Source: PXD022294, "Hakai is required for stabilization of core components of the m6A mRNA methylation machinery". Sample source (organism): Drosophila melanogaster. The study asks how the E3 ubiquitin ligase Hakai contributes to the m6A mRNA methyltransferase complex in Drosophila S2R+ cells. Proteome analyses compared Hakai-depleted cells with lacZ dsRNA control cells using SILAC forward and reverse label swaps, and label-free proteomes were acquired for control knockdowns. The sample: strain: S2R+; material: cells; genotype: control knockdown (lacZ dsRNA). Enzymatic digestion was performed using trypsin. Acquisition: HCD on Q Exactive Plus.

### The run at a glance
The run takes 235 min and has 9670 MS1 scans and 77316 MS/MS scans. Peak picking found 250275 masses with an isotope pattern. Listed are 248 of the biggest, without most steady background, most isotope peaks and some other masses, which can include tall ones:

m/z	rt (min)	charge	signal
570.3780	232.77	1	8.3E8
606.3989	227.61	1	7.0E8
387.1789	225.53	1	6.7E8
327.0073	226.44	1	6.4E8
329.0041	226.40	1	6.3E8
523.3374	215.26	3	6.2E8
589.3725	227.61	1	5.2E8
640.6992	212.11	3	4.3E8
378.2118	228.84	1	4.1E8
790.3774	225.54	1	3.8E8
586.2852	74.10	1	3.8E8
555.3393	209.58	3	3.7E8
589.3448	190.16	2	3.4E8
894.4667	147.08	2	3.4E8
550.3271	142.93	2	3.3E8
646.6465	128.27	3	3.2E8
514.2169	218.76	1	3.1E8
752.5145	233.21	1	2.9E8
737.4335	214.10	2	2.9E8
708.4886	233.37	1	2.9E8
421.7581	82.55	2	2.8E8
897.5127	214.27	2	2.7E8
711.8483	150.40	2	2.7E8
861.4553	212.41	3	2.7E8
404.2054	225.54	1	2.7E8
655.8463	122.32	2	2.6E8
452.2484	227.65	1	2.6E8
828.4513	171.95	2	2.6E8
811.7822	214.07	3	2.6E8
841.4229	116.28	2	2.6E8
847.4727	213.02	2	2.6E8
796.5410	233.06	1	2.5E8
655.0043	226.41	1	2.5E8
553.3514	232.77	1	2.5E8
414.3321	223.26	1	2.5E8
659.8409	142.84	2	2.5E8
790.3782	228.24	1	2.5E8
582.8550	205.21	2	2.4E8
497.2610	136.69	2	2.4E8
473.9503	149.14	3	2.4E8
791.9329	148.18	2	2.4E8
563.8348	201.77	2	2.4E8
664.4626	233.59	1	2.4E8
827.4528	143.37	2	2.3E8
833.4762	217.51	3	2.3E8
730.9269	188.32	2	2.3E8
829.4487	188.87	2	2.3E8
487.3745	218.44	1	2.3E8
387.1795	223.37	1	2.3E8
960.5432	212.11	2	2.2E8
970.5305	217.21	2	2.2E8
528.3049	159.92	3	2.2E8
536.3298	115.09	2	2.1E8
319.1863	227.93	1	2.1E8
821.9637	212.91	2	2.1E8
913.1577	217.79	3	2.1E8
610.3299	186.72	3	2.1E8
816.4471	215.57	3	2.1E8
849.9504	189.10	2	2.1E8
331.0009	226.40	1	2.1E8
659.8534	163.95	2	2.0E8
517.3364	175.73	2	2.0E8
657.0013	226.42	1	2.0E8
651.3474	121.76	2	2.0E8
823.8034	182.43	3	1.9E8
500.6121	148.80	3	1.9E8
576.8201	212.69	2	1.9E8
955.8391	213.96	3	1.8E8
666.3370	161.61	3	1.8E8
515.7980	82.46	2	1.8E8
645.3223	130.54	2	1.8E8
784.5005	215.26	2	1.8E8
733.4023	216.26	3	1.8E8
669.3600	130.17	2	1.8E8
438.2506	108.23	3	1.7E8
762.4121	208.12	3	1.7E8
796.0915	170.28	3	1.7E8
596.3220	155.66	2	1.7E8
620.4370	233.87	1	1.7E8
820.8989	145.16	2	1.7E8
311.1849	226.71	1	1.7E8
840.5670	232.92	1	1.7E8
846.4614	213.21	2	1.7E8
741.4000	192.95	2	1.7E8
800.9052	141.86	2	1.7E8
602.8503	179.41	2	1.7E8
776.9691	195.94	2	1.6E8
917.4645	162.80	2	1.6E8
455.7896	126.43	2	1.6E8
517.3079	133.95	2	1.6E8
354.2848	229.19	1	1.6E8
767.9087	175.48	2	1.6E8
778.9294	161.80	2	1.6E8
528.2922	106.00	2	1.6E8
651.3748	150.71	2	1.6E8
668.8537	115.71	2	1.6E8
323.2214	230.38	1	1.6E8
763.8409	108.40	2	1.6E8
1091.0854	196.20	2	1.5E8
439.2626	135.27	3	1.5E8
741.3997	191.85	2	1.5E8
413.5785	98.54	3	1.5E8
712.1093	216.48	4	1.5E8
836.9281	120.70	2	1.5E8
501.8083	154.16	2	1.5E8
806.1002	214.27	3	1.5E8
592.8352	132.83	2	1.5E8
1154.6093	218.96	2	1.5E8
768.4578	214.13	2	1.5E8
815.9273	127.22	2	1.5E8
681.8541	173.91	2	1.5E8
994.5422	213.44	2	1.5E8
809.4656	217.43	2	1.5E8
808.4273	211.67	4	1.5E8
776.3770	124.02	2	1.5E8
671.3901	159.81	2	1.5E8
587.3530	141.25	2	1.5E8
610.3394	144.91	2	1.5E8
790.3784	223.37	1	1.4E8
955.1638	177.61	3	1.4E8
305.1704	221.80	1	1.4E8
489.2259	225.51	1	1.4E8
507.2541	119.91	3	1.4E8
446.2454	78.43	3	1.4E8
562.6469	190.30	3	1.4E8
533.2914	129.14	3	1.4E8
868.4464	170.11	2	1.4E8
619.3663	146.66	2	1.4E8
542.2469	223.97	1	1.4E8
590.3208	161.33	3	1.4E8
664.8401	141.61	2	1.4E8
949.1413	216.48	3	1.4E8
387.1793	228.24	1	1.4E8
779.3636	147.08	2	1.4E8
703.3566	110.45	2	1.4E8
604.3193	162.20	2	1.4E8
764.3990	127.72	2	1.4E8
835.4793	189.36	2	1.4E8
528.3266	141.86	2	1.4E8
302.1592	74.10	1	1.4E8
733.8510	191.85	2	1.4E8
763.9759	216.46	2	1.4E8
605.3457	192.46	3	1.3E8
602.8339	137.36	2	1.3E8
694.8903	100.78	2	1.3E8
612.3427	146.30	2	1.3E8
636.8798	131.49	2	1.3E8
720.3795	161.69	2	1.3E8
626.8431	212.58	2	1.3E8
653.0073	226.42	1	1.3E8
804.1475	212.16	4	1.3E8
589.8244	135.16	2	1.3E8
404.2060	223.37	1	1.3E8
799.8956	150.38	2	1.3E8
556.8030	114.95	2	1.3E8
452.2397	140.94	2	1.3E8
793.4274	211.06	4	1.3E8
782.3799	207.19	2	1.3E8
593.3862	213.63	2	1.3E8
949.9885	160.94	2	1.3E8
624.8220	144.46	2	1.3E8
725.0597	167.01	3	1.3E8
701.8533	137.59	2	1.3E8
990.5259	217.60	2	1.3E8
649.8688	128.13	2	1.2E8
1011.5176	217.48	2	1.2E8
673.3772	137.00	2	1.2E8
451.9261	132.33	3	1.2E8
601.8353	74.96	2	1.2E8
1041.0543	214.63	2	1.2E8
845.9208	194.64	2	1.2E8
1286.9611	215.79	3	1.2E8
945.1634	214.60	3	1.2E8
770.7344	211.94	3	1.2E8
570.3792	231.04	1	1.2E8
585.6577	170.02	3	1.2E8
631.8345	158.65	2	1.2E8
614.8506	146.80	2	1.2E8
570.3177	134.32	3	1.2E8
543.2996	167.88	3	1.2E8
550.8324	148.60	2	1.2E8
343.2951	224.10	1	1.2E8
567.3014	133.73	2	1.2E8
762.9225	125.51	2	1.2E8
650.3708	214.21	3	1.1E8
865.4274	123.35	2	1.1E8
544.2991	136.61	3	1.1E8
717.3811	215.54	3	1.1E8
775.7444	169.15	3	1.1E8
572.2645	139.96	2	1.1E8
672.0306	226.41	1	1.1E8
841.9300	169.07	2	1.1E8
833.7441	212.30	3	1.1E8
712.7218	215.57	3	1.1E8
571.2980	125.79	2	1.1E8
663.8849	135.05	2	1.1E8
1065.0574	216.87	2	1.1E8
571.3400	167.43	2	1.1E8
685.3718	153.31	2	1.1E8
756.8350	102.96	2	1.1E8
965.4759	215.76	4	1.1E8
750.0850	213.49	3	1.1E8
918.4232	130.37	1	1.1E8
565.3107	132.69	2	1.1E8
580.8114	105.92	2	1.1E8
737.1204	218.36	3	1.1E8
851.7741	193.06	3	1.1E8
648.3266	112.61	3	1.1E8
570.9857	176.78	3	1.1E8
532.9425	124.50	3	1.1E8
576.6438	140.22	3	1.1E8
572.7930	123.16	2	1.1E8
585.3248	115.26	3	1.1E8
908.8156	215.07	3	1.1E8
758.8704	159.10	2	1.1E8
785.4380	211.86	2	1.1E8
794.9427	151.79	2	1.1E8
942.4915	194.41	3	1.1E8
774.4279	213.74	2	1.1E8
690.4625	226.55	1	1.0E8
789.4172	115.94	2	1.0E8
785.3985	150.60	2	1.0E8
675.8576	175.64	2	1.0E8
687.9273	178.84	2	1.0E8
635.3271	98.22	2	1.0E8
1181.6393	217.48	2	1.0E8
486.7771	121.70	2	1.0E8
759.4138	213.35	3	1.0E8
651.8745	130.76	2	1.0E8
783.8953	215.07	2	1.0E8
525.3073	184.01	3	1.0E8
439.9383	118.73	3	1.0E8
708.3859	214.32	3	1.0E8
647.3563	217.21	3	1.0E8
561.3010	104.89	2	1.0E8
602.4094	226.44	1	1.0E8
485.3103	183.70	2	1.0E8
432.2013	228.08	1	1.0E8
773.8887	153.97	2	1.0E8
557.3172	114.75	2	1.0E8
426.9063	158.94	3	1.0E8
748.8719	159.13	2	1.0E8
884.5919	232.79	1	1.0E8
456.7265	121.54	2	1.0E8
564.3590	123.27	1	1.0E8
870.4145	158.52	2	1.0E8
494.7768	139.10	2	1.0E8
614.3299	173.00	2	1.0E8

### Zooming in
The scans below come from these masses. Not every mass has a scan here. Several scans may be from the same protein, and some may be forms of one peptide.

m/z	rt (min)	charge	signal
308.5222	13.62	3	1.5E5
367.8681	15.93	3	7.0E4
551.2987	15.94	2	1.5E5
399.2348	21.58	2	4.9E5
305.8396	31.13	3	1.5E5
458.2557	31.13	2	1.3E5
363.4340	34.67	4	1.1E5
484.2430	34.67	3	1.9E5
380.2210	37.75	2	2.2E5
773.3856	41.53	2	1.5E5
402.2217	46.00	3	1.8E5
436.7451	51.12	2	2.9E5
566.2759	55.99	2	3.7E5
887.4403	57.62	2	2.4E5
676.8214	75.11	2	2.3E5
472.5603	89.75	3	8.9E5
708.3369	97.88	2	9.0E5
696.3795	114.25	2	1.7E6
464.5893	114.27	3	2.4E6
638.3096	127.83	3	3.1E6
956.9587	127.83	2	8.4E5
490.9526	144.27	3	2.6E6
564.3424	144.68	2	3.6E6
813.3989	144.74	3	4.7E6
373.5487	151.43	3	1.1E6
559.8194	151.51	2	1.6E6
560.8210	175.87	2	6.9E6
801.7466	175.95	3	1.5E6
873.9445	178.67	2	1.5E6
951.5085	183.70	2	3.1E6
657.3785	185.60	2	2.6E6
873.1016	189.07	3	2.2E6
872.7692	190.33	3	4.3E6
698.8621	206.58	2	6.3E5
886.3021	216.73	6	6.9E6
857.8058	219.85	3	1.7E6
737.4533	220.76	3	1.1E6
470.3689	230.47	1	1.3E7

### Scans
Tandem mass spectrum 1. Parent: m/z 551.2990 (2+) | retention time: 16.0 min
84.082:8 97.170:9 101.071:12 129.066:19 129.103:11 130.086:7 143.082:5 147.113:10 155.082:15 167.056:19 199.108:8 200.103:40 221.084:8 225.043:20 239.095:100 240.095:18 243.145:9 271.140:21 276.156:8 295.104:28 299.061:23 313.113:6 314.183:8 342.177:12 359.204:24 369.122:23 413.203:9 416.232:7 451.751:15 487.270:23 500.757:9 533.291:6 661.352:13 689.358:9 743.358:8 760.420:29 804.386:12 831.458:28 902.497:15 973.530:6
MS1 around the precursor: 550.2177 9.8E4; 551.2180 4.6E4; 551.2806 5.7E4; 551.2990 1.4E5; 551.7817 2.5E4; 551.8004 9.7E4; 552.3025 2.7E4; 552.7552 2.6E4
Sequence: GAAAAVQEKEK (confident)
Source protein: Lipid scramblase CLPTM1L (Dmel\CG4332, Q9VYG3)
Marked peaks: 200.103 = b3; 760.420 = y6; 831.458 = y7; 487.270 = y9^2; 271.140 = b4; 129.066 = b2; 902.497 = y8; 451.751 = y8^2; 661.352 = y5; 101.071 = a2; 342.177 = b5; 129.103 = y1-18; 147.113 = y1; 243.145 = a4; 84.082 = immonium K-17; 276.156 = y2; 314.183 = a5; 130.086 = y1-17; 416.232 = y7^2; 973.530 = y9; 533.291 = y4; 143.082 = internal AA

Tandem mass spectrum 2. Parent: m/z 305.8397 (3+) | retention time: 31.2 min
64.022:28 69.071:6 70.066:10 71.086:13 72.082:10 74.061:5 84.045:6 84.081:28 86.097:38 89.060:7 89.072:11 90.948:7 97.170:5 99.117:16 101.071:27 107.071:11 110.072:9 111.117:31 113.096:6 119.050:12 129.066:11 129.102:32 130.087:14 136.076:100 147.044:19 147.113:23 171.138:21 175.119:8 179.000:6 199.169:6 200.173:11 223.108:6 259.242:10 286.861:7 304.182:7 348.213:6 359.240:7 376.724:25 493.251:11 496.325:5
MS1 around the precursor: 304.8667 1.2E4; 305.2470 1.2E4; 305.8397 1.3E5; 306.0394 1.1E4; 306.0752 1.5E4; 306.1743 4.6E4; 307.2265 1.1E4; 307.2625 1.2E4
Sequence: YGAQHVIK (confident)
Source protein: Presenilin homolog (Psn, O02194)
Marked peaks: 136.076 = immonium Y; 86.097 = immonium L/I; 129.102 = y1-18; 84.081 = immonium K-17; 101.071 = immonium Q; 376.724 = y7^2; 147.113 = y1; 130.087 = y1-17; 72.082 = immonium V; 110.072 = immonium H; 304.182 = y5-17^2; 84.045 = immonium Q-17; 348.213 = y6^2; 74.061 = y1^2; 496.325 = y4

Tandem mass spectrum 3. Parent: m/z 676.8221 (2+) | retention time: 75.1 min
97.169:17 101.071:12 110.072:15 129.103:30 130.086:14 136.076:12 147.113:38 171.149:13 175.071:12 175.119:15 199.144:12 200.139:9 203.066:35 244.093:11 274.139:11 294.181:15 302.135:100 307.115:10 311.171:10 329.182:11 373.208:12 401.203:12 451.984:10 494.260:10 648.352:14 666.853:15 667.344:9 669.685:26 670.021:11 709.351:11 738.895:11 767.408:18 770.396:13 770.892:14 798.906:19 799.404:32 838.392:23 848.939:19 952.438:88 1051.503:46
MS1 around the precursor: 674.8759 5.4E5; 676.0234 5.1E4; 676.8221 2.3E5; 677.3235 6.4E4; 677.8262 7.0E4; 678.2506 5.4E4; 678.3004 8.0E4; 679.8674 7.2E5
Sequence: SDVVNEQSAEFK (confident)
Source protein: Protein odr-4 homolog (CG10616, Q9VTX8)
Marked peaks: 302.135 = b3; 952.438 = y8; 1051.503 = y9; 147.113 = y1; 203.066 = b2; 129.103 = y1-18; 838.392 = y7; 294.181 = y2; 130.086 = y1-17; 171.149 = internal VV-28; 401.203 = b4; 101.071 = immonium Q; 175.071 = a2; 373.208 = a4; 199.144 = internal VV; 274.139 = a3; 709.351 = y6; 244.093 = internal NE; 494.260 = y4

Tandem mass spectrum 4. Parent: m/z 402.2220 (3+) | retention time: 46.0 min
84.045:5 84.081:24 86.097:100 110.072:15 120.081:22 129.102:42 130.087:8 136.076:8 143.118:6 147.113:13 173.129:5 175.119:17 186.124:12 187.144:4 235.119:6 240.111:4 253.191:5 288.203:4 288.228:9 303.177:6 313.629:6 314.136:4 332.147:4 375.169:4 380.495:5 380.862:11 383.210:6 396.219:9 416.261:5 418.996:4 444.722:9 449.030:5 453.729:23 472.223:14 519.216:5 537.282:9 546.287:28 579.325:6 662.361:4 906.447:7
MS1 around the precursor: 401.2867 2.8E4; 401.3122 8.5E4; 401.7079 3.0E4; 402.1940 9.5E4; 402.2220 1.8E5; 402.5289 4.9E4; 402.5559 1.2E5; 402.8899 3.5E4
Sequence: IGKPHTVPC(+125.05)K (confident)
Source protein: Small ribosomal subunit protein uS5 (RpS2, P31009)
Marked peaks: 86.097 = immonium L/I; 129.102 = y1-18; 546.287 = y9^2; 84.081 = immonium K-17; 453.729 = y7^2; 110.072 = immonium H; 472.223 = y3; 147.113 = y1; 186.124 = internal GK; 444.722 = y7-18^2; 537.282 = y9-18^2; 396.219 = precursor-18^3; 130.087 = y1-17; 906.447 = y7; 235.119 = internal PH; 143.118 = a2; 375.169 = y2

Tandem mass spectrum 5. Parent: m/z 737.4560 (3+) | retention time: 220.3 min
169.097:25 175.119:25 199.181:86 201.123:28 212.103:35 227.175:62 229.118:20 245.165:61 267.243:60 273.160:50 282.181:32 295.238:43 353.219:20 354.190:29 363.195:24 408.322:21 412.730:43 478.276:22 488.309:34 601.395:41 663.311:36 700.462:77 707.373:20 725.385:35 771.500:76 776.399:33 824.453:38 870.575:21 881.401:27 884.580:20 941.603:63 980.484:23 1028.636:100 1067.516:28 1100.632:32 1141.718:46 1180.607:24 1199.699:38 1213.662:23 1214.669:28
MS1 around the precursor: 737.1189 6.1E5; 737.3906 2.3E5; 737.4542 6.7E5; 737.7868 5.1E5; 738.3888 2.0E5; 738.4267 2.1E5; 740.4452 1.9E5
Sequence: unassigned

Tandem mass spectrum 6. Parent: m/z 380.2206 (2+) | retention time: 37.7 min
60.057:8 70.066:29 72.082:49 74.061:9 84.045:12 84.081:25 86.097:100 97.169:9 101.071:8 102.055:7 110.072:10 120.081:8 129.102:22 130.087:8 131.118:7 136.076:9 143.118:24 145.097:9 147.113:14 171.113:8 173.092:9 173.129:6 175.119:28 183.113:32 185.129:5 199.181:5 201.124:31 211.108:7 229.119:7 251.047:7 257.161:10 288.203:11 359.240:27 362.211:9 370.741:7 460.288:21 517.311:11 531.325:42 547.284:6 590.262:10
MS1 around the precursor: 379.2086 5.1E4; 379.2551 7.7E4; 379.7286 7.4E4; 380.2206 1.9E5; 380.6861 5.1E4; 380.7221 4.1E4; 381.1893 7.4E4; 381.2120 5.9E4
Sequence: EVATAIR (probable)
Source protein: Small ribosomal subunit protein uS5 (RpS2, P31009)
Marked peaks: 86.097 = immonium L/I; 72.082 = immonium V; 531.325 = y5; 201.124 = a2; 175.119 = y1; 359.240 = y3; 143.118 = internal VA-28; 460.288 = y4; 84.045 = immonium E-18; 288.203 = y2; 257.161 = y5-18^2; 173.092 = internal AT; 145.097 = internal AT-28; 74.061 = immonium T; 171.113 = internal VA; 211.108 = b2-18; 102.055 = a1; 229.119 = b2; 185.129 = internal AI

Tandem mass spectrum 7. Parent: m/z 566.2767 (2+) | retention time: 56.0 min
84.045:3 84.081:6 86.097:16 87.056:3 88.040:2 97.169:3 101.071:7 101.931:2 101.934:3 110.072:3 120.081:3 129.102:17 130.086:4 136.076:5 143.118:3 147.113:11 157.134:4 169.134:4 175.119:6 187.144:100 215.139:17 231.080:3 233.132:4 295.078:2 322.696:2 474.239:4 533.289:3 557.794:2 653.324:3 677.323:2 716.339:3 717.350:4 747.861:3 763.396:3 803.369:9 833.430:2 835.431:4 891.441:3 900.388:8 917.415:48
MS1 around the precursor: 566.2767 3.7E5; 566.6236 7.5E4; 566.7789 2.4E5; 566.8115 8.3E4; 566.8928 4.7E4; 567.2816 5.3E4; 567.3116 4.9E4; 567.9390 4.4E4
Sequence: TINSNQC(+125.05)VK (confident)
Source protein: Large ribosomal subunit protein uL6 (RpL9, P50882)
Marked peaks: 187.144 = a2; 917.415 = y7; 129.102 = y1-18; 215.139 = b2; 86.097 = immonium L/I; 147.113 = y1; 803.369 = y6; 900.388 = y7-17; 101.071 = immonium Q; 84.081 = immonium K-17; 474.239 = y3; 130.086 = y1-17; 84.045 = immonium Q-17; 87.056 = immonium N; 716.339 = y5

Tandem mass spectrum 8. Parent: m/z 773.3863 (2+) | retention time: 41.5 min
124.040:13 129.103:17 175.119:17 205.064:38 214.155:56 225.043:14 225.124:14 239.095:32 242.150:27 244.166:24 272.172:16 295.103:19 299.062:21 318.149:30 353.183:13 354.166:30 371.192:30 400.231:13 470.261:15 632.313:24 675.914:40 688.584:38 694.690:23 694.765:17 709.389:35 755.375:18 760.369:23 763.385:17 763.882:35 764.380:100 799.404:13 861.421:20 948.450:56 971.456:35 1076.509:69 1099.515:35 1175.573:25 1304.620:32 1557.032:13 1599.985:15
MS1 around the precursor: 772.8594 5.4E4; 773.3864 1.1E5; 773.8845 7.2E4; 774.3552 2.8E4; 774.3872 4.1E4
Sequence: QIEVQSTQSGNAQR (confident)
Source protein: Presenilin homolog (Psn, O02194)
Marked peaks: 764.380 = precursor-18^2; 1076.509 = y10; 214.155 = a2; 948.450 = y9; 1304.620 = y12; 354.166 = b3-17; 371.192 = b3; 242.150 = b2; 1175.573 = y11; 632.313 = y6; 760.369 = y7; 861.421 = y8; 175.119 = y1; 470.261 = b4; 225.124 = b2-17; 353.183 = b3-18

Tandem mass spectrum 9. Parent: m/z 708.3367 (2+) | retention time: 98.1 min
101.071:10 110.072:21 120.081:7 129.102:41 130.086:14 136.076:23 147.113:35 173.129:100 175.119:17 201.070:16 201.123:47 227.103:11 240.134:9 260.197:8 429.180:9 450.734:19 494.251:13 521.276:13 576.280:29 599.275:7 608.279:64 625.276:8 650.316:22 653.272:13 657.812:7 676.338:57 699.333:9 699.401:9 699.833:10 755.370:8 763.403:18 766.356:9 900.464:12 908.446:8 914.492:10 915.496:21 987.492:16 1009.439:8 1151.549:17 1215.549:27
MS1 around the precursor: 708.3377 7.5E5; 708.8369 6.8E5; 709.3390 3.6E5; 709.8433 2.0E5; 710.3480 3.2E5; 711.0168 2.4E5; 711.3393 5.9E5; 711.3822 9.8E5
Sequence: TVC(+125.05)SHIENM(+15.99)IK (confident)
Source protein: Large ribosomal subunit protein uL6 (RpL9, P50882)
Marked peaks: 173.129 = a2; 608.279 = y9^2; 676.338 = precursor-64^2; 201.123 = b2; 129.102 = y1-18; 147.113 = y1; 576.280 = y9-64^2; 1215.549 = y9; 650.316 = y5; 110.072 = immonium H; 450.734 = y7^2; 763.403 = y6; 1151.549 = y9-64; 987.492 = y8; 130.086 = y1-17; 494.251 = y8^2; 521.276 = y4; 653.272 = b5; 900.464 = y7; 699.833 = precursor-18^2+i; 429.180 = b3; 699.401 = y6-64; 699.333 = precursor-18^2; 766.356 = b6; 625.276 = a5; 260.197 = y2; 1009.439 = b8; 657.812 = y10^2; 599.275 = y9-18^2

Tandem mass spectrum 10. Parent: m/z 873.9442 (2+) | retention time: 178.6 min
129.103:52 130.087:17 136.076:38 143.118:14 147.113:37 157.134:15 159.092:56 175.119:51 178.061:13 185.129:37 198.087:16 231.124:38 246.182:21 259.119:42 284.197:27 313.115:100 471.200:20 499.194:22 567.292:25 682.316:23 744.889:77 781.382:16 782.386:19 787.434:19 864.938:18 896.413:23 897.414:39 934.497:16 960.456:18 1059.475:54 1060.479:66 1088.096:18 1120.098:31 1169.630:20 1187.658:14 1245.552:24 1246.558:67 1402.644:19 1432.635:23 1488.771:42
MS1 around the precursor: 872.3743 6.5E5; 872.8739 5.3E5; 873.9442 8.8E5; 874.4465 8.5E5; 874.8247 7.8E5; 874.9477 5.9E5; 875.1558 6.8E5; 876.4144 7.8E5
Sequence: no peptide assigned

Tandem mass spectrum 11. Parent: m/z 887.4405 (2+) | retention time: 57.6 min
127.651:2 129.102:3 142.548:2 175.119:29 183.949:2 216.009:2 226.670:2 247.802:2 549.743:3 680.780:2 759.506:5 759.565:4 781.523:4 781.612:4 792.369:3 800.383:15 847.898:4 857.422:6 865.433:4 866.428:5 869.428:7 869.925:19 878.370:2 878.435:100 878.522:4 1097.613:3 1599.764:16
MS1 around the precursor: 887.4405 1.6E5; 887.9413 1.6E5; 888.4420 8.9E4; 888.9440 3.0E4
Sequence: unidentified

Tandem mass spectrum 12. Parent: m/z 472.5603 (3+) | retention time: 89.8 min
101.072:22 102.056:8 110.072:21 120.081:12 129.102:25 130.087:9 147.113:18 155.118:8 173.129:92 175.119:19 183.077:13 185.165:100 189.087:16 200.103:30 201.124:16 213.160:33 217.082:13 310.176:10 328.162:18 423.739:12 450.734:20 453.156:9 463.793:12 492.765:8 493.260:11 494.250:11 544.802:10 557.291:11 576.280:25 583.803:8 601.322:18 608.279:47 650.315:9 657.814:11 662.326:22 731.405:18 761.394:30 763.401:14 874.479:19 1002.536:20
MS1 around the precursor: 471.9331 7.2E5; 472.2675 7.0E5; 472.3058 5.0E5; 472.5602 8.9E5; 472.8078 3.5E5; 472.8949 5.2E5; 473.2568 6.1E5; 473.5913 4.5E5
The same neutral mass as scan 9, in a different charge state, but 8 min earlier. The peaks in common include that scan's b2, y1, y5, y6, y7^2, y8^2, y9^2 and y10^2.
Sequence: TVC(+125.05)SHIENM(+15.99)IK (confident)
Source protein: Large ribosomal subunit protein uL6 (RpL9, P50882)
Marked peaks: 173.129 = a2; 608.279 = y9^2; 129.102 = y1-18; 576.280 = y9-64^2; 110.072 = immonium H; 450.734 = y7^2; 147.113 = y1; 201.124 = b2; 763.401 = y6; 657.814 = y10^2; 494.250 = y8^2; 650.315 = y5; 130.087 = y1-17; 453.156 = internal C(+125.05)SH; 102.056 = immonium E
Another precursor seems to contribute: VIAQQLVQSHYK, 3+, precursor 471.93. Ions: 213.160 = b2; 310.176 = y2; 662.326 = y5; 761.394 = y6; 874.479 = y7; 1002.536 = y8

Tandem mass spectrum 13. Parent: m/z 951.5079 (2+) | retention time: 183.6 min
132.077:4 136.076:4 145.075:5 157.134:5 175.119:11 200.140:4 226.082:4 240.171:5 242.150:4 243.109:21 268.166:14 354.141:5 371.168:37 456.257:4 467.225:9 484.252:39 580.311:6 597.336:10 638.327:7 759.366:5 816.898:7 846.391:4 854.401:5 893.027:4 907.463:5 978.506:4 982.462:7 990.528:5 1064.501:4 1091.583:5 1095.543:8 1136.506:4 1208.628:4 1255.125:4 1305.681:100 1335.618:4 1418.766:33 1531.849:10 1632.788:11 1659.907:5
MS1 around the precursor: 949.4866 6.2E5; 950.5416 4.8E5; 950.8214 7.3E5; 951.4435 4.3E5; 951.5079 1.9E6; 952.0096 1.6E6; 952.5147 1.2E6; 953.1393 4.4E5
Sequence: NQQILPILQTDTFNTR (confident)
Source protein: Lipid scramblase CLPTM1L (Dmel\CG4332, Q9VYG3)
Marked peaks: 1305.681 = y11; 484.252 = b4; 371.168 = b3; 1418.766 = y12; 243.109 = b2; 175.119 = y1; 597.336 = b5; 1531.849 = y13; 467.225 = b4-17; 1095.543 = y9; 638.327 = y5; 982.462 = y8; 580.311 = b5-17; 354.141 = b3-17; 854.401 = y7; 1659.907 = y14; 242.150 = internal QI; 456.257 = a4; 226.082 = b2-17; 1208.628 = y10

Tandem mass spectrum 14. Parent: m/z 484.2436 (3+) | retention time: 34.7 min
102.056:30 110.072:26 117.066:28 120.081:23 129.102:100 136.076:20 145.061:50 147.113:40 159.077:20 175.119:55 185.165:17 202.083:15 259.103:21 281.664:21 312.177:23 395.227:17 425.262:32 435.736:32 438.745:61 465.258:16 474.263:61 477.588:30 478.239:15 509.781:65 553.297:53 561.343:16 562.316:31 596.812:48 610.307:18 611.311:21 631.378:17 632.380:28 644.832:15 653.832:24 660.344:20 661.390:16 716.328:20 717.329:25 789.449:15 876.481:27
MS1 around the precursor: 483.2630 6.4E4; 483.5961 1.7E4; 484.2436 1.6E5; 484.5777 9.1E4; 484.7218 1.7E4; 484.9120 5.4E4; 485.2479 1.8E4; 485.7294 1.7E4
Sequence: SGNSSAASGAVHLHR (confident)
Source protein: Mitogen-activated protein kinase kinase kinase (slpr, Q95UN8)
Marked peaks: 509.781 = y10^2; 438.745 = y8^2; 474.263 = y9^2; 175.119 = y1; 553.297 = y11^2; 145.061 = b2; 596.812 = y12^2; 425.262 = y3; 562.316 = y4; 117.066 = a2; 876.481 = y8; 110.072 = immonium H; 653.832 = y13^2; 312.177 = y2; 259.103 = b3; 281.664 = y4^2; 159.077 = internal SA; 395.227 = y7^2; 661.390 = y5; 465.258 = y9-18^2; 478.239 = precursor-18^3; 789.449 = y7; 644.832 = y13-18^2; 202.083 = internal NS

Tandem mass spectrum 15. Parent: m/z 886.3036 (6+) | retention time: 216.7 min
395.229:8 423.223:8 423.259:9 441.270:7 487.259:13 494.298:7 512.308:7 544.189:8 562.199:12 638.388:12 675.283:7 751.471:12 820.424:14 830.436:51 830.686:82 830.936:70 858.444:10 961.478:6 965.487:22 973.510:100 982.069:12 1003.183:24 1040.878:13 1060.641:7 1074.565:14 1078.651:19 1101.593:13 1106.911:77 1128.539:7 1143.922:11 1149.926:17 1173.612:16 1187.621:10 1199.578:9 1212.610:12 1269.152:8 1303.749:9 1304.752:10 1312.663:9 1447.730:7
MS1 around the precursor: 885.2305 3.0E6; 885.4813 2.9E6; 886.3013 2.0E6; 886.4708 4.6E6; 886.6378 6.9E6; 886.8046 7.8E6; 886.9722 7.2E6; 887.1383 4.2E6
Sequence: unassigned

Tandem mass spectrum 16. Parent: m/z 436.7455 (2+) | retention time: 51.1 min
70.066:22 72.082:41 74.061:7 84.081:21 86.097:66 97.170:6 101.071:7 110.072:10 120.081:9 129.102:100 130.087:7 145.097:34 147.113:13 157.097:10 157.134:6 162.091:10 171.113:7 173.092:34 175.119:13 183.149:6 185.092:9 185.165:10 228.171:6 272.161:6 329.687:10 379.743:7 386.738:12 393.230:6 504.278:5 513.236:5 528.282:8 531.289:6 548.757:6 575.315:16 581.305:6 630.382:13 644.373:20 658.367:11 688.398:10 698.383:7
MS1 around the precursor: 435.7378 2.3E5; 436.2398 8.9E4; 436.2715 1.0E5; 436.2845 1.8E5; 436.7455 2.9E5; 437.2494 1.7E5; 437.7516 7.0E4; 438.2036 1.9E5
Sequence: SPIATEVR (confident)
Source protein: Lipid scramblase CLPTM1L (Dmel\CG4332, Q9VYG3)
Marked peaks: 86.097 = immonium L/I; 72.082 = immonium V; 70.066 = immonium P; 575.315 = y5; 175.119 = y1; 157.097 = a2; 688.398 = y6; 185.092 = b2; 74.061 = immonium T; 393.230 = y7^2; 504.278 = y4

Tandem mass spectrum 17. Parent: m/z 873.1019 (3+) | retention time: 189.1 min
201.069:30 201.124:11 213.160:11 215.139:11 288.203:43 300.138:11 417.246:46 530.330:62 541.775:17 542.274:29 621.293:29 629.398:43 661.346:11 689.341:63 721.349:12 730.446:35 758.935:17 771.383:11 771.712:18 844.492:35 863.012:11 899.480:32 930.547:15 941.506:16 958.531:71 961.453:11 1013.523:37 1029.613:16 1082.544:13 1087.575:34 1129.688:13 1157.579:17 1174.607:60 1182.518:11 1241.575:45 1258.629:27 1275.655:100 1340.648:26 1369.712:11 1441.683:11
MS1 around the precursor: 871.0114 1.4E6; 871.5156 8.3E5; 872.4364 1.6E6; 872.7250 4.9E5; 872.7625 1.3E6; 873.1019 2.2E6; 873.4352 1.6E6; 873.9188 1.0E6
Sequence: AVYAHFPINC(+125.05)VTSENNTVIEIR with an M+2 precursor (confident)
Source protein: Large ribosomal subunit protein uL6 (RpL9, P50882)
Marked peaks: 1275.655 = y11; 958.531 = y8; 689.341 = b6; 530.330 = y4; 1174.607 = y10; 417.246 = y3; 1241.575 = b10; 629.398 = y5; 288.203 = y2; 1013.523 = b9; 844.492 = y7; 730.446 = y6; 1087.575 = y9; 899.480 = b8; 621.293 = b10^2; 542.274 = b5; 1258.629 = y11-17; 1340.648 = b11; 1157.579 = y10-17; 941.506 = y8-17; 721.349 = b12^2; 1441.683 = b12; 201.124 = internal VT; 661.346 = a6; 213.160 = internal VI

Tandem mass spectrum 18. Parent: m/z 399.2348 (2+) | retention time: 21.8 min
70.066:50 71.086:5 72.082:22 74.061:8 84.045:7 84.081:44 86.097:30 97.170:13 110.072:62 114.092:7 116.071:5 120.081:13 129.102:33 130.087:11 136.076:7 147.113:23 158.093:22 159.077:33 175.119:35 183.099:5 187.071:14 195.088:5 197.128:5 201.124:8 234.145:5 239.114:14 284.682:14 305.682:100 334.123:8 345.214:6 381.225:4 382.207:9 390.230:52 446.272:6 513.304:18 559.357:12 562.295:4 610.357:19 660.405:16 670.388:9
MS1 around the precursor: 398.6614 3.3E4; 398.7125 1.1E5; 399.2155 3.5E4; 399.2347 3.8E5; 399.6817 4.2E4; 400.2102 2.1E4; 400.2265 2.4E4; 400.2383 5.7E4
Sequence: HTITAVR (likely)
Source protein: Mitogen-activated protein kinase kinase kinase (slpr, Q95UN8), if the peptide is right
Marked peaks: 110.072 = immonium H; 390.230 = precursor-18^2; 175.119 = y1; 86.097 = immonium L/I; 72.082 = immonium V; 158.093 = y1-17; 660.405 = y6; 239.114 = b2; 559.357 = y5; 74.061 = immonium T; 446.272 = y4

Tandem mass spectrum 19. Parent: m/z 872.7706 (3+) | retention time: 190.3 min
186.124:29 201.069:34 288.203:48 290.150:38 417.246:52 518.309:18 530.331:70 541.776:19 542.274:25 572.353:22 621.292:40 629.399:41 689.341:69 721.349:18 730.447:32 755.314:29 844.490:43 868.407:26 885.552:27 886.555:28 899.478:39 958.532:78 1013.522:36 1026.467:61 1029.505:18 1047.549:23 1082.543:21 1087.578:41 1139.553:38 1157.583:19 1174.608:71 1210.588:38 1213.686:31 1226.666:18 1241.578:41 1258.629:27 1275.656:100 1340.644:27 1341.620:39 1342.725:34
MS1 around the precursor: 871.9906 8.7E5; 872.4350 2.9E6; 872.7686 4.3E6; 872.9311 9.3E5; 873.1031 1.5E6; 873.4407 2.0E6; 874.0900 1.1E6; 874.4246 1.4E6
Sequence: AVYAHFPINC(+125.05)VTSENNTVIEIR with an M+1 precursor (confident)
Source protein: Large ribosomal subunit protein uL6 (RpL9, P50882)
Marked peaks: 1275.656 = y11; 958.532 = y8; 1174.608 = y10; 530.331 = y4; 689.341 = b6; 417.246 = y3; 288.203 = y2; 844.490 = y7; 1087.578 = y9; 629.399 = y5; 1241.578 = b10; 621.292 = b10^2; 899.478 = b8; 1013.522 = b9; 730.447 = y6; 1340.644 = b11; 1258.629 = y11-17; 542.274 = b5; 1157.583 = y10-17; 721.349 = b12^2

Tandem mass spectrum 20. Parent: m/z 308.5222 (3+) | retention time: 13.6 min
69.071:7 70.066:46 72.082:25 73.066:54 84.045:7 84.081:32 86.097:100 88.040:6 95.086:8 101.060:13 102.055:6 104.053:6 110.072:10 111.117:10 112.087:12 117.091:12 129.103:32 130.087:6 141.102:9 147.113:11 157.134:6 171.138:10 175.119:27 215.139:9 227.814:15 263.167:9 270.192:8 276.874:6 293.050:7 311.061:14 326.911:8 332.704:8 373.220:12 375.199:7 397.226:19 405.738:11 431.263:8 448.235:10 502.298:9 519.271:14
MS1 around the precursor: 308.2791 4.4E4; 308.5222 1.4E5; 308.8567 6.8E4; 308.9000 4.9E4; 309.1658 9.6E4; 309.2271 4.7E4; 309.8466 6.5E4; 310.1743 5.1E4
Sequence: LERPPRR (possible)
Source protein: Presenilin homolog (Psn, O02194), if the peptide is right
Marked peaks: 86.097 = immonium L/I; 70.066 = immonium P; 175.119 = y1; 397.226 = y6-17^2; 227.814 = y5^3; 112.087 = immonium R-17; 405.738 = y6^2; 263.167 = y4^2; 215.139 = a2; 332.704 = y5-17^2; 84.045 = immonium E-18; 102.055 = immonium E

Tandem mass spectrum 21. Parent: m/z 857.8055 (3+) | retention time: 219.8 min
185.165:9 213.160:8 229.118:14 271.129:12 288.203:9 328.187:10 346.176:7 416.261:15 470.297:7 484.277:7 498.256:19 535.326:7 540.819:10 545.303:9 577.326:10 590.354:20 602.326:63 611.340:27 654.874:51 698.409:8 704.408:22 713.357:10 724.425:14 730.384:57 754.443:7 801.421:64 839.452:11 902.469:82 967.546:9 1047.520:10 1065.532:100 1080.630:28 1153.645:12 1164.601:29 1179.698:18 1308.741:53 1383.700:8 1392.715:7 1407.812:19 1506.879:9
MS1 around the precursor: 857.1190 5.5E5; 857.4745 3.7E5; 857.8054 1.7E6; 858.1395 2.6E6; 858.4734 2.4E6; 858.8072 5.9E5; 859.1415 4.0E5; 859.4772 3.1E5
Sequence: unknown

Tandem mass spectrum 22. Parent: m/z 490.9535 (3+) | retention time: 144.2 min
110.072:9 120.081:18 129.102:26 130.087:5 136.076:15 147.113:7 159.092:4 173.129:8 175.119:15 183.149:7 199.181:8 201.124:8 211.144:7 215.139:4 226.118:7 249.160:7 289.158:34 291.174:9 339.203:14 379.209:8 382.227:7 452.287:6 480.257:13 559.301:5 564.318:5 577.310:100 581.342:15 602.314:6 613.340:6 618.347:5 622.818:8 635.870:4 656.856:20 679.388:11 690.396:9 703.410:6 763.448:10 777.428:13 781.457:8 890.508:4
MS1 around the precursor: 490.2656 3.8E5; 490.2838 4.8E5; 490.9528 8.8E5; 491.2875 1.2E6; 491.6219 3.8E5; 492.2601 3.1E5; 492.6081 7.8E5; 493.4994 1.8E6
Sequence: NKPLQISLPTGFR (confident)
Source protein: Mitogen-activated protein kinase kinase kinase (slpr, Q95UN8)
Marked peaks: 577.310 = y5; 289.158 = y5^2; 120.081 = immonium F; 175.119 = y1; 581.342 = b5; 339.203 = b6-17^2; 480.257 = y4; 777.428 = y7; 763.448 = b7-18; 690.396 = y6; 291.174 = b5^2; 781.457 = b7; 173.129 = internal IS-28; 379.209 = y3; 201.124 = internal IS; 382.227 = b7-18^2; 183.149 = internal PL-28; 226.118 = b2-17; 211.144 = internal PL; 452.287 = internal PLQI; 559.301 = y5-18; 564.318 = b5-17; 890.508 = y8

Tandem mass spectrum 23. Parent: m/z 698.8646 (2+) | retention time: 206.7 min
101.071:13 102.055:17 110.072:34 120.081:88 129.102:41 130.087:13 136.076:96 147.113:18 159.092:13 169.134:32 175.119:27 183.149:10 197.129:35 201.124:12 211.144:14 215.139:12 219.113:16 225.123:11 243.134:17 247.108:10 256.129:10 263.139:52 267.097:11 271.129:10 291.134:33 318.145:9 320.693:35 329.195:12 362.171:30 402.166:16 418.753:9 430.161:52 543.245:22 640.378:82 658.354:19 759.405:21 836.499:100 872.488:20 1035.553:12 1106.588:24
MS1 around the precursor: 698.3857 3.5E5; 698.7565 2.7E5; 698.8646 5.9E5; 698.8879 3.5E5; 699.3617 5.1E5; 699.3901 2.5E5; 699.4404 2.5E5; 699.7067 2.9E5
Sequence: (+26.02)-TYAYLTPDLWK (likely)
Source protein: Small ribosomal subunit protein uS5 (RpS2, P31009), if the peptide is right
Marked peaks: 136.076 = immonium Y; 263.139 = a2; 129.102 = y1-18; 291.134 = b2; 362.171 = b3; 1106.588 = y9; 759.405 = y6; 872.488 = y7; 658.354 = y5; 147.113 = y1; 159.092 = immonium W; 130.087 = y1-17; 1035.553 = y8

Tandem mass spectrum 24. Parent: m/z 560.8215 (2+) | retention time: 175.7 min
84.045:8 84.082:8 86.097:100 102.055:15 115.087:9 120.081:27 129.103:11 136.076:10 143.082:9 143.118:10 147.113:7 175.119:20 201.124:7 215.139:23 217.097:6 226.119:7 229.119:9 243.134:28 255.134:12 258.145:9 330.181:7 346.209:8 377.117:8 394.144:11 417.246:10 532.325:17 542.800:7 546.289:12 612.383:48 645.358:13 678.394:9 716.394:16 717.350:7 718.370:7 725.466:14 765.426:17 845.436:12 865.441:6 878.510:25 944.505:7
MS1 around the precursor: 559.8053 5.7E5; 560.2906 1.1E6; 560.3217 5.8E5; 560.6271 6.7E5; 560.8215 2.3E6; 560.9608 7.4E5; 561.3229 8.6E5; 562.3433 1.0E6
Sequence: LELSFSGLVR (probable)
Source protein: Lipid scramblase CLPTM1L (Dmel\CG4332, Q9VYG3)
Marked peaks: 86.097 = immonium L/I; 243.134 = b2; 120.081 = immonium F; 878.510 = y8; 215.139 = a2; 175.119 = y1; 765.426 = y7; 102.055 = immonium E; 678.394 = y6; 258.145 = internal SGL; 84.045 = immonium E-18; 201.124 = internal LS

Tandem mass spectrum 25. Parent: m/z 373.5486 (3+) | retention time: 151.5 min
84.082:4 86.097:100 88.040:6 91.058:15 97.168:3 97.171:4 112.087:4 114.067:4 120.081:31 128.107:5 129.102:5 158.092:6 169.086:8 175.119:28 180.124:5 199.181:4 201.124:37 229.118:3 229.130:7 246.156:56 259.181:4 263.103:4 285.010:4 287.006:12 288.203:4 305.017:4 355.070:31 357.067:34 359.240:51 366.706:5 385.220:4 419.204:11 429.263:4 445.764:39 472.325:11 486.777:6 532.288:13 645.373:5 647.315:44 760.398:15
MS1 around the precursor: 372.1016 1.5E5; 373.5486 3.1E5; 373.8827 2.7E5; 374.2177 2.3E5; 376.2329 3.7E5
Sequence: DIRFDLLAR (confident)
Source protein: 26S proteasome regulatory subunit 7 (Rpt1, Q7KMQ0)
Marked peaks: 86.097 = immonium L/I; 246.156 = y2; 359.240 = y3; 647.315 = b5; 445.764 = y7^2; 201.124 = a2; 120.081 = immonium F; 175.119 = y1; 760.398 = b6; 532.288 = b4; 419.204 = internal RFD; 472.325 = y4; 229.130 = y2-17; 88.040 = a1; 158.092 = y1-17; 180.124 = y3^2; 385.220 = b3; 112.087 = immonium R-17; 263.103 = internal FD; 229.118 = b2

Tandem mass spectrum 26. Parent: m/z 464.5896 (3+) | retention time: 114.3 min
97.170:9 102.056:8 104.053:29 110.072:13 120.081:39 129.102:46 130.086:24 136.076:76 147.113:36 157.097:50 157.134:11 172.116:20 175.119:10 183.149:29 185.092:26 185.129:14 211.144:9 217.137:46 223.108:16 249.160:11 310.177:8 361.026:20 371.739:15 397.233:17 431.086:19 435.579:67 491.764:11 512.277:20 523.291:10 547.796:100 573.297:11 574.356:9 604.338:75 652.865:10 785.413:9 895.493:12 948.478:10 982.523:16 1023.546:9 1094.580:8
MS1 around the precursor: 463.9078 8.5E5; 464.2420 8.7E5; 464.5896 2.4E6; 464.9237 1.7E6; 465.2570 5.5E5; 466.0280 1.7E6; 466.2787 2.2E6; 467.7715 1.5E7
Relative to scan 16, this peptide measures about 519.27 Da heavier. Recurring here: scan 16's b2. Shifted by that mass, divided by the ion's charge: that scan's y4 to 1023.546 (y8 here), y5 to 1094.580 (y9 here), y7^2 to 652.865 (y11^2 here).
Sequence: SPIATEVRDLYK (confident)
Source protein: Lipid scramblase CLPTM1L (Dmel\CG4332, Q9VYG3)
Marked peaks: 547.796 = y9^2; 136.076 = immonium Y; 604.338 = y10^2; 435.579 = y11^3; 157.097 = a2; 129.102 = y1-18; 147.113 = y1; 183.149 = internal PI-28; 185.092 = b2; 130.086 = y1-17; 512.277 = y8^2; 397.233 = y6^2; 185.129 = internal IA; 157.134 = internal IA-28; 652.865 = y11^2; 211.144 = internal PI; 1023.546 = y8; 102.056 = immonium E; 310.177 = y2; 1094.580 = y9

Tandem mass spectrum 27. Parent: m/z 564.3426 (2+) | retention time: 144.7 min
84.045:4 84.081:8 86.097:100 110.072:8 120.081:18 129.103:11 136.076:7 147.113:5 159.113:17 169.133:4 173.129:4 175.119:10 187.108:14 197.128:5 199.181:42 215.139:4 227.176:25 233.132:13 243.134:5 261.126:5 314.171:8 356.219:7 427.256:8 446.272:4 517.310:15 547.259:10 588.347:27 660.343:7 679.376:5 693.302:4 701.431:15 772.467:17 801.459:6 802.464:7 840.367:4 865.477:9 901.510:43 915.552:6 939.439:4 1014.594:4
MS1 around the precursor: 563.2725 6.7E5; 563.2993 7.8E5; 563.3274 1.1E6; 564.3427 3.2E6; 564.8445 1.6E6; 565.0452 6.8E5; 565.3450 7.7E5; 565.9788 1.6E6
Sequence: ILEALAATGLR (confident)
Source protein: tRNA (guanine(26)-N(2))-dimethyltransferase (Trm1, Q9VK89)
Marked peaks: 86.097 = immonium L/I; 901.510 = y9; 199.181 = a2; 588.347 = y6; 227.176 = b2; 772.467 = y8; 701.431 = y7; 517.310 = y5; 175.119 = y1; 314.171 = internal LEA; 427.256 = b4; 356.219 = b3; 243.134 = internal LE; 446.272 = y4; 84.045 = immonium E-18; 1014.594 = y10; 215.139 = internal LE-28

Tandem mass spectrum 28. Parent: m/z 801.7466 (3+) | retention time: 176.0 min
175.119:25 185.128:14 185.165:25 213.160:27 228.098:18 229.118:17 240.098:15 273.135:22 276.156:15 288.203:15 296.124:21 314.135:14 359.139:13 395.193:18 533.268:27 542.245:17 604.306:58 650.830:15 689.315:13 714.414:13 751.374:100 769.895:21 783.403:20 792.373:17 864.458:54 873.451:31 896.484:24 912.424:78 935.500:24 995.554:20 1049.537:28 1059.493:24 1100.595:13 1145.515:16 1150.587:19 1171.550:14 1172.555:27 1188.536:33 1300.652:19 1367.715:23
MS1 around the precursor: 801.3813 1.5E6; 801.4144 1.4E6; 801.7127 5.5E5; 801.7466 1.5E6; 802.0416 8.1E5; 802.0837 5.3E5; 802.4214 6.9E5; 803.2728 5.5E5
Sequence: no peptide assigned

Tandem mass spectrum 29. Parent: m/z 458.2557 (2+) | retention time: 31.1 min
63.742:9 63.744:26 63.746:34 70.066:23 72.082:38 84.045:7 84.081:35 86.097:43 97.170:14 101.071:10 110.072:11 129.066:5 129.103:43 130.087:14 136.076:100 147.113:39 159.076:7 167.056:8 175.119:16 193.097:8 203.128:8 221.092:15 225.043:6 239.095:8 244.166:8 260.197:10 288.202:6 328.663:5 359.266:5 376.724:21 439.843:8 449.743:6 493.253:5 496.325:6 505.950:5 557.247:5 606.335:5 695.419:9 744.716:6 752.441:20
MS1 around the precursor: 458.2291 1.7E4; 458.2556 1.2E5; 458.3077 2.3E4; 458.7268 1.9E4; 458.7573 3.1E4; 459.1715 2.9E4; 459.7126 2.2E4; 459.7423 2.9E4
Same neutral mass as scan 2, in a different charge state and at about the same time. Recurring here: that scan's y1, y4 and y7^2.
Sequence: YGAQHVIK (confident)
Source protein: Presenilin homolog (Psn, O02194)
Marked peaks: 136.076 = immonium Y; 86.097 = immonium L/I; 129.103 = y1-18; 147.113 = y1; 72.082 = immonium V; 84.081 = immonium K-17; 376.724 = y7^2; 752.441 = y7; 221.092 = b2; 130.087 = y1-17; 110.072 = immonium H; 260.197 = y2; 101.071 = immonium Q; 695.419 = y6; 193.097 = a2; 84.045 = immonium Q-17; 449.743 = precursor-17^2; 496.325 = y4; 129.066 = internal GA; 359.266 = y3; 328.663 = b6^2; 557.247 = b5

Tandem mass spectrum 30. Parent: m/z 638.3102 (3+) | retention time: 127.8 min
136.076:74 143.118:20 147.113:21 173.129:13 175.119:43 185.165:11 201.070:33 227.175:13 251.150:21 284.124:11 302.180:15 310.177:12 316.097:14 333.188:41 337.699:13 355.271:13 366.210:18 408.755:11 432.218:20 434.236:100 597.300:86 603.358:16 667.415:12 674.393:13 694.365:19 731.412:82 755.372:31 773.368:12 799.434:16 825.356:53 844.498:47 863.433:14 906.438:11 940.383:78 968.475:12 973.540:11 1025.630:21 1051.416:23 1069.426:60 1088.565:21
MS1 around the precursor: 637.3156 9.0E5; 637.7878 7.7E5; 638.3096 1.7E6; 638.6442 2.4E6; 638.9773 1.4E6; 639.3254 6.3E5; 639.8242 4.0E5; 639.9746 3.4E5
Sequence: KLLTM(+15.99)AGIEDC(+125.05)YTSAR (confident)
Source protein: Small ribosomal subunit protein uS5 (RpS2, P31009)
Marked peaks: 434.236 = y4; 597.300 = y5; 731.412 = b7; 940.383 = y7; 136.076 = immonium Y; 1069.426 = y8; 825.356 = y6; 844.498 = b8; 175.119 = y1; 333.188 = y3; 1051.416 = y8-18; 1088.565 = b10; 366.210 = b7^2; 603.358 = b5; 302.180 = b5^2; 337.699 = b6^2; 674.393 = b6; 227.175 = internal LL; 355.271 = b3; 667.415 = b7-64; 973.540 = b9

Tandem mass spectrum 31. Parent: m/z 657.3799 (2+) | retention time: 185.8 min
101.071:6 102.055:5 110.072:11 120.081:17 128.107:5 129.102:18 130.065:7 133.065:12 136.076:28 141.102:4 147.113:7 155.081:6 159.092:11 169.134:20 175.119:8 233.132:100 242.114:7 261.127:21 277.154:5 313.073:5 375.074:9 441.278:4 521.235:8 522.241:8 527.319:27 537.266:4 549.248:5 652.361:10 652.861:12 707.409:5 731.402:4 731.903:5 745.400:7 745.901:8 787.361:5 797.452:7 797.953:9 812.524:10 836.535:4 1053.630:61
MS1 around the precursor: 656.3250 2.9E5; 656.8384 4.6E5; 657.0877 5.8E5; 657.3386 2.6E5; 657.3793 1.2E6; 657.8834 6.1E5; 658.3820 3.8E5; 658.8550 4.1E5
Sequence: M(+15.99)IPGSPLAAILSK (probable)
Source protein: tRNA (guanine(26)-N(2))-dimethyltransferase (Trm1, Q9VK89)
Marked peaks: 233.132 = a2; 1053.630 = y11; 527.319 = y11^2; 261.127 = b2; 129.102 = y1-18; 812.524 = y8; 147.113 = y1; 242.114 = internal PGS; 155.081 = internal PG; 441.278 = y9-18^2

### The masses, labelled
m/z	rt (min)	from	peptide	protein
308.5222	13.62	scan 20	LERPPRR (only a guess)	Psn, if the peptide is right
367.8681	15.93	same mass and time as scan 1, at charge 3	GAAAAVQEKEK	Lipid scramblase CLPTM1L (Q9VYG3)
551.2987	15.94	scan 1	GAAAAVQEKEK	Lipid scramblase CLPTM1L (Q9VYG3)
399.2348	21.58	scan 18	HTITAVR (uncertain)	slpr, if the peptide is right
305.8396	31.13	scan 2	YGAQHVIK	Psn
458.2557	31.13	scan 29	YGAQHVIK	Psn
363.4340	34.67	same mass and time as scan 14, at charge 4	SGNSSAASGAVHLHR	slpr
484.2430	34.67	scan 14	SGNSSAASGAVHLHR	slpr
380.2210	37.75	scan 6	EVATAIR	RpS2
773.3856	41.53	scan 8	QIEVQSTQSGNAQR	Psn
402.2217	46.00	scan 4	IGKPHTVPC(+125.05)K	RpS2
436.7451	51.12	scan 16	SPIATEVR	Lipid scramblase CLPTM1L (Q9VYG3)
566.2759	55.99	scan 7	TINSNQC(+125.05)VK	RpL9
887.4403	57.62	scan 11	no label	-
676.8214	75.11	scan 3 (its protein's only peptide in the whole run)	SDVVNEQSAEFK	CG10616 (rests on one peptide)
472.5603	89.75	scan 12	TVC(+125.05)SHIENM(+15.99)IK	RpL9
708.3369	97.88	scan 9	TVC(+125.05)SHIENM(+15.99)IK	RpL9
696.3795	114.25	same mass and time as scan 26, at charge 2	SPIATEVRDLYK	Lipid scramblase CLPTM1L (Q9VYG3)
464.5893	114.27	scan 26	SPIATEVRDLYK	Lipid scramblase CLPTM1L (Q9VYG3)
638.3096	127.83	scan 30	KLLTM(+15.99)AGIEDC(+125.05)YTSAR	RpS2
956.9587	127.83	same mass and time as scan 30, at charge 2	KLLTM(+15.99)AGIEDC(+125.05)YTSAR	RpS2
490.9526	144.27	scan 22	NKPLQISLPTGFR	slpr
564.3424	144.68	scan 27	ILEALAATGLR	Trm1
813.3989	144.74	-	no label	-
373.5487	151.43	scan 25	DIRFDLLAR	Rpt1
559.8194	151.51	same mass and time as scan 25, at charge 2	DIRFDLLAR	Rpt1
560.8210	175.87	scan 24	LELSFSGLVR	Lipid scramblase CLPTM1L (Q9VYG3)
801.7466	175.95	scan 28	no label	-
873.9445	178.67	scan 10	no label	-
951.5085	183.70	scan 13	NQQILPILQTDTFNTR	Lipid scramblase CLPTM1L (Q9VYG3)
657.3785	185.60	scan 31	M(+15.99)IPGSPLAAILSK	Trm1
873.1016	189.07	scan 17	AVYAHFPINC(+125.05)VTSENNTVIEIR with an M+2 precursor	RpL9
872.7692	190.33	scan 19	AVYAHFPINC(+125.05)VTSENNTVIEIR with an M+1 precursor	RpL9
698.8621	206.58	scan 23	(+26.02)-TYAYLTPDLWK (uncertain)	RpS2, if the peptide is right
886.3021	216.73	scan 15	no label	-
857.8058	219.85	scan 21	no label	-
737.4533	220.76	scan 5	no label	-
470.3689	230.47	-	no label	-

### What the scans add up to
- Scans 1, 13, 16, 24 and 26: 5 peptides of Lipid scramblase CLPTM1L (Dmel\CG4332, Q9VYG3). These scans cover residues 61-72, 151-161, 207-222 and 371-380 of its 562 residues.
- Scans 2, 8 and 29: 2 peptides of Presenilin homolog (Psn, O02194). These scans cover residues 99-106 and 419-432 of its 541 residues. Scan 20 may belong here too.
- Scans 4, 6 and 30: 3 peptides of Small ribosomal subunit protein uS5 (RpS2, P31009). These scans cover residues 129-135, 157-166 and 195-210 of its 267 residues. Scan 23 may belong here too.
- Scans 7, 9, 12, 17 and 19: 3 peptides of Large ribosomal subunit protein uL6 (RpL9, P50882). These scans cover residues 3-11, 70-80 and 92-113 of its 190 residues.
- Scans 14 and 22: 2 peptides of Mitogen-activated protein kinase kinase kinase (slpr, Q95UN8). These scans cover residues 498-510 and 770-784 of its 1161 residues. Scan 18 may belong here too.
- Scans 27 and 31: 2 peptides of tRNA (guanine(26)-N(2))-dimethyltransferase (Trm1, Q9VK89). These scans cover residues 103-113 and 465-477 of its 578 residues.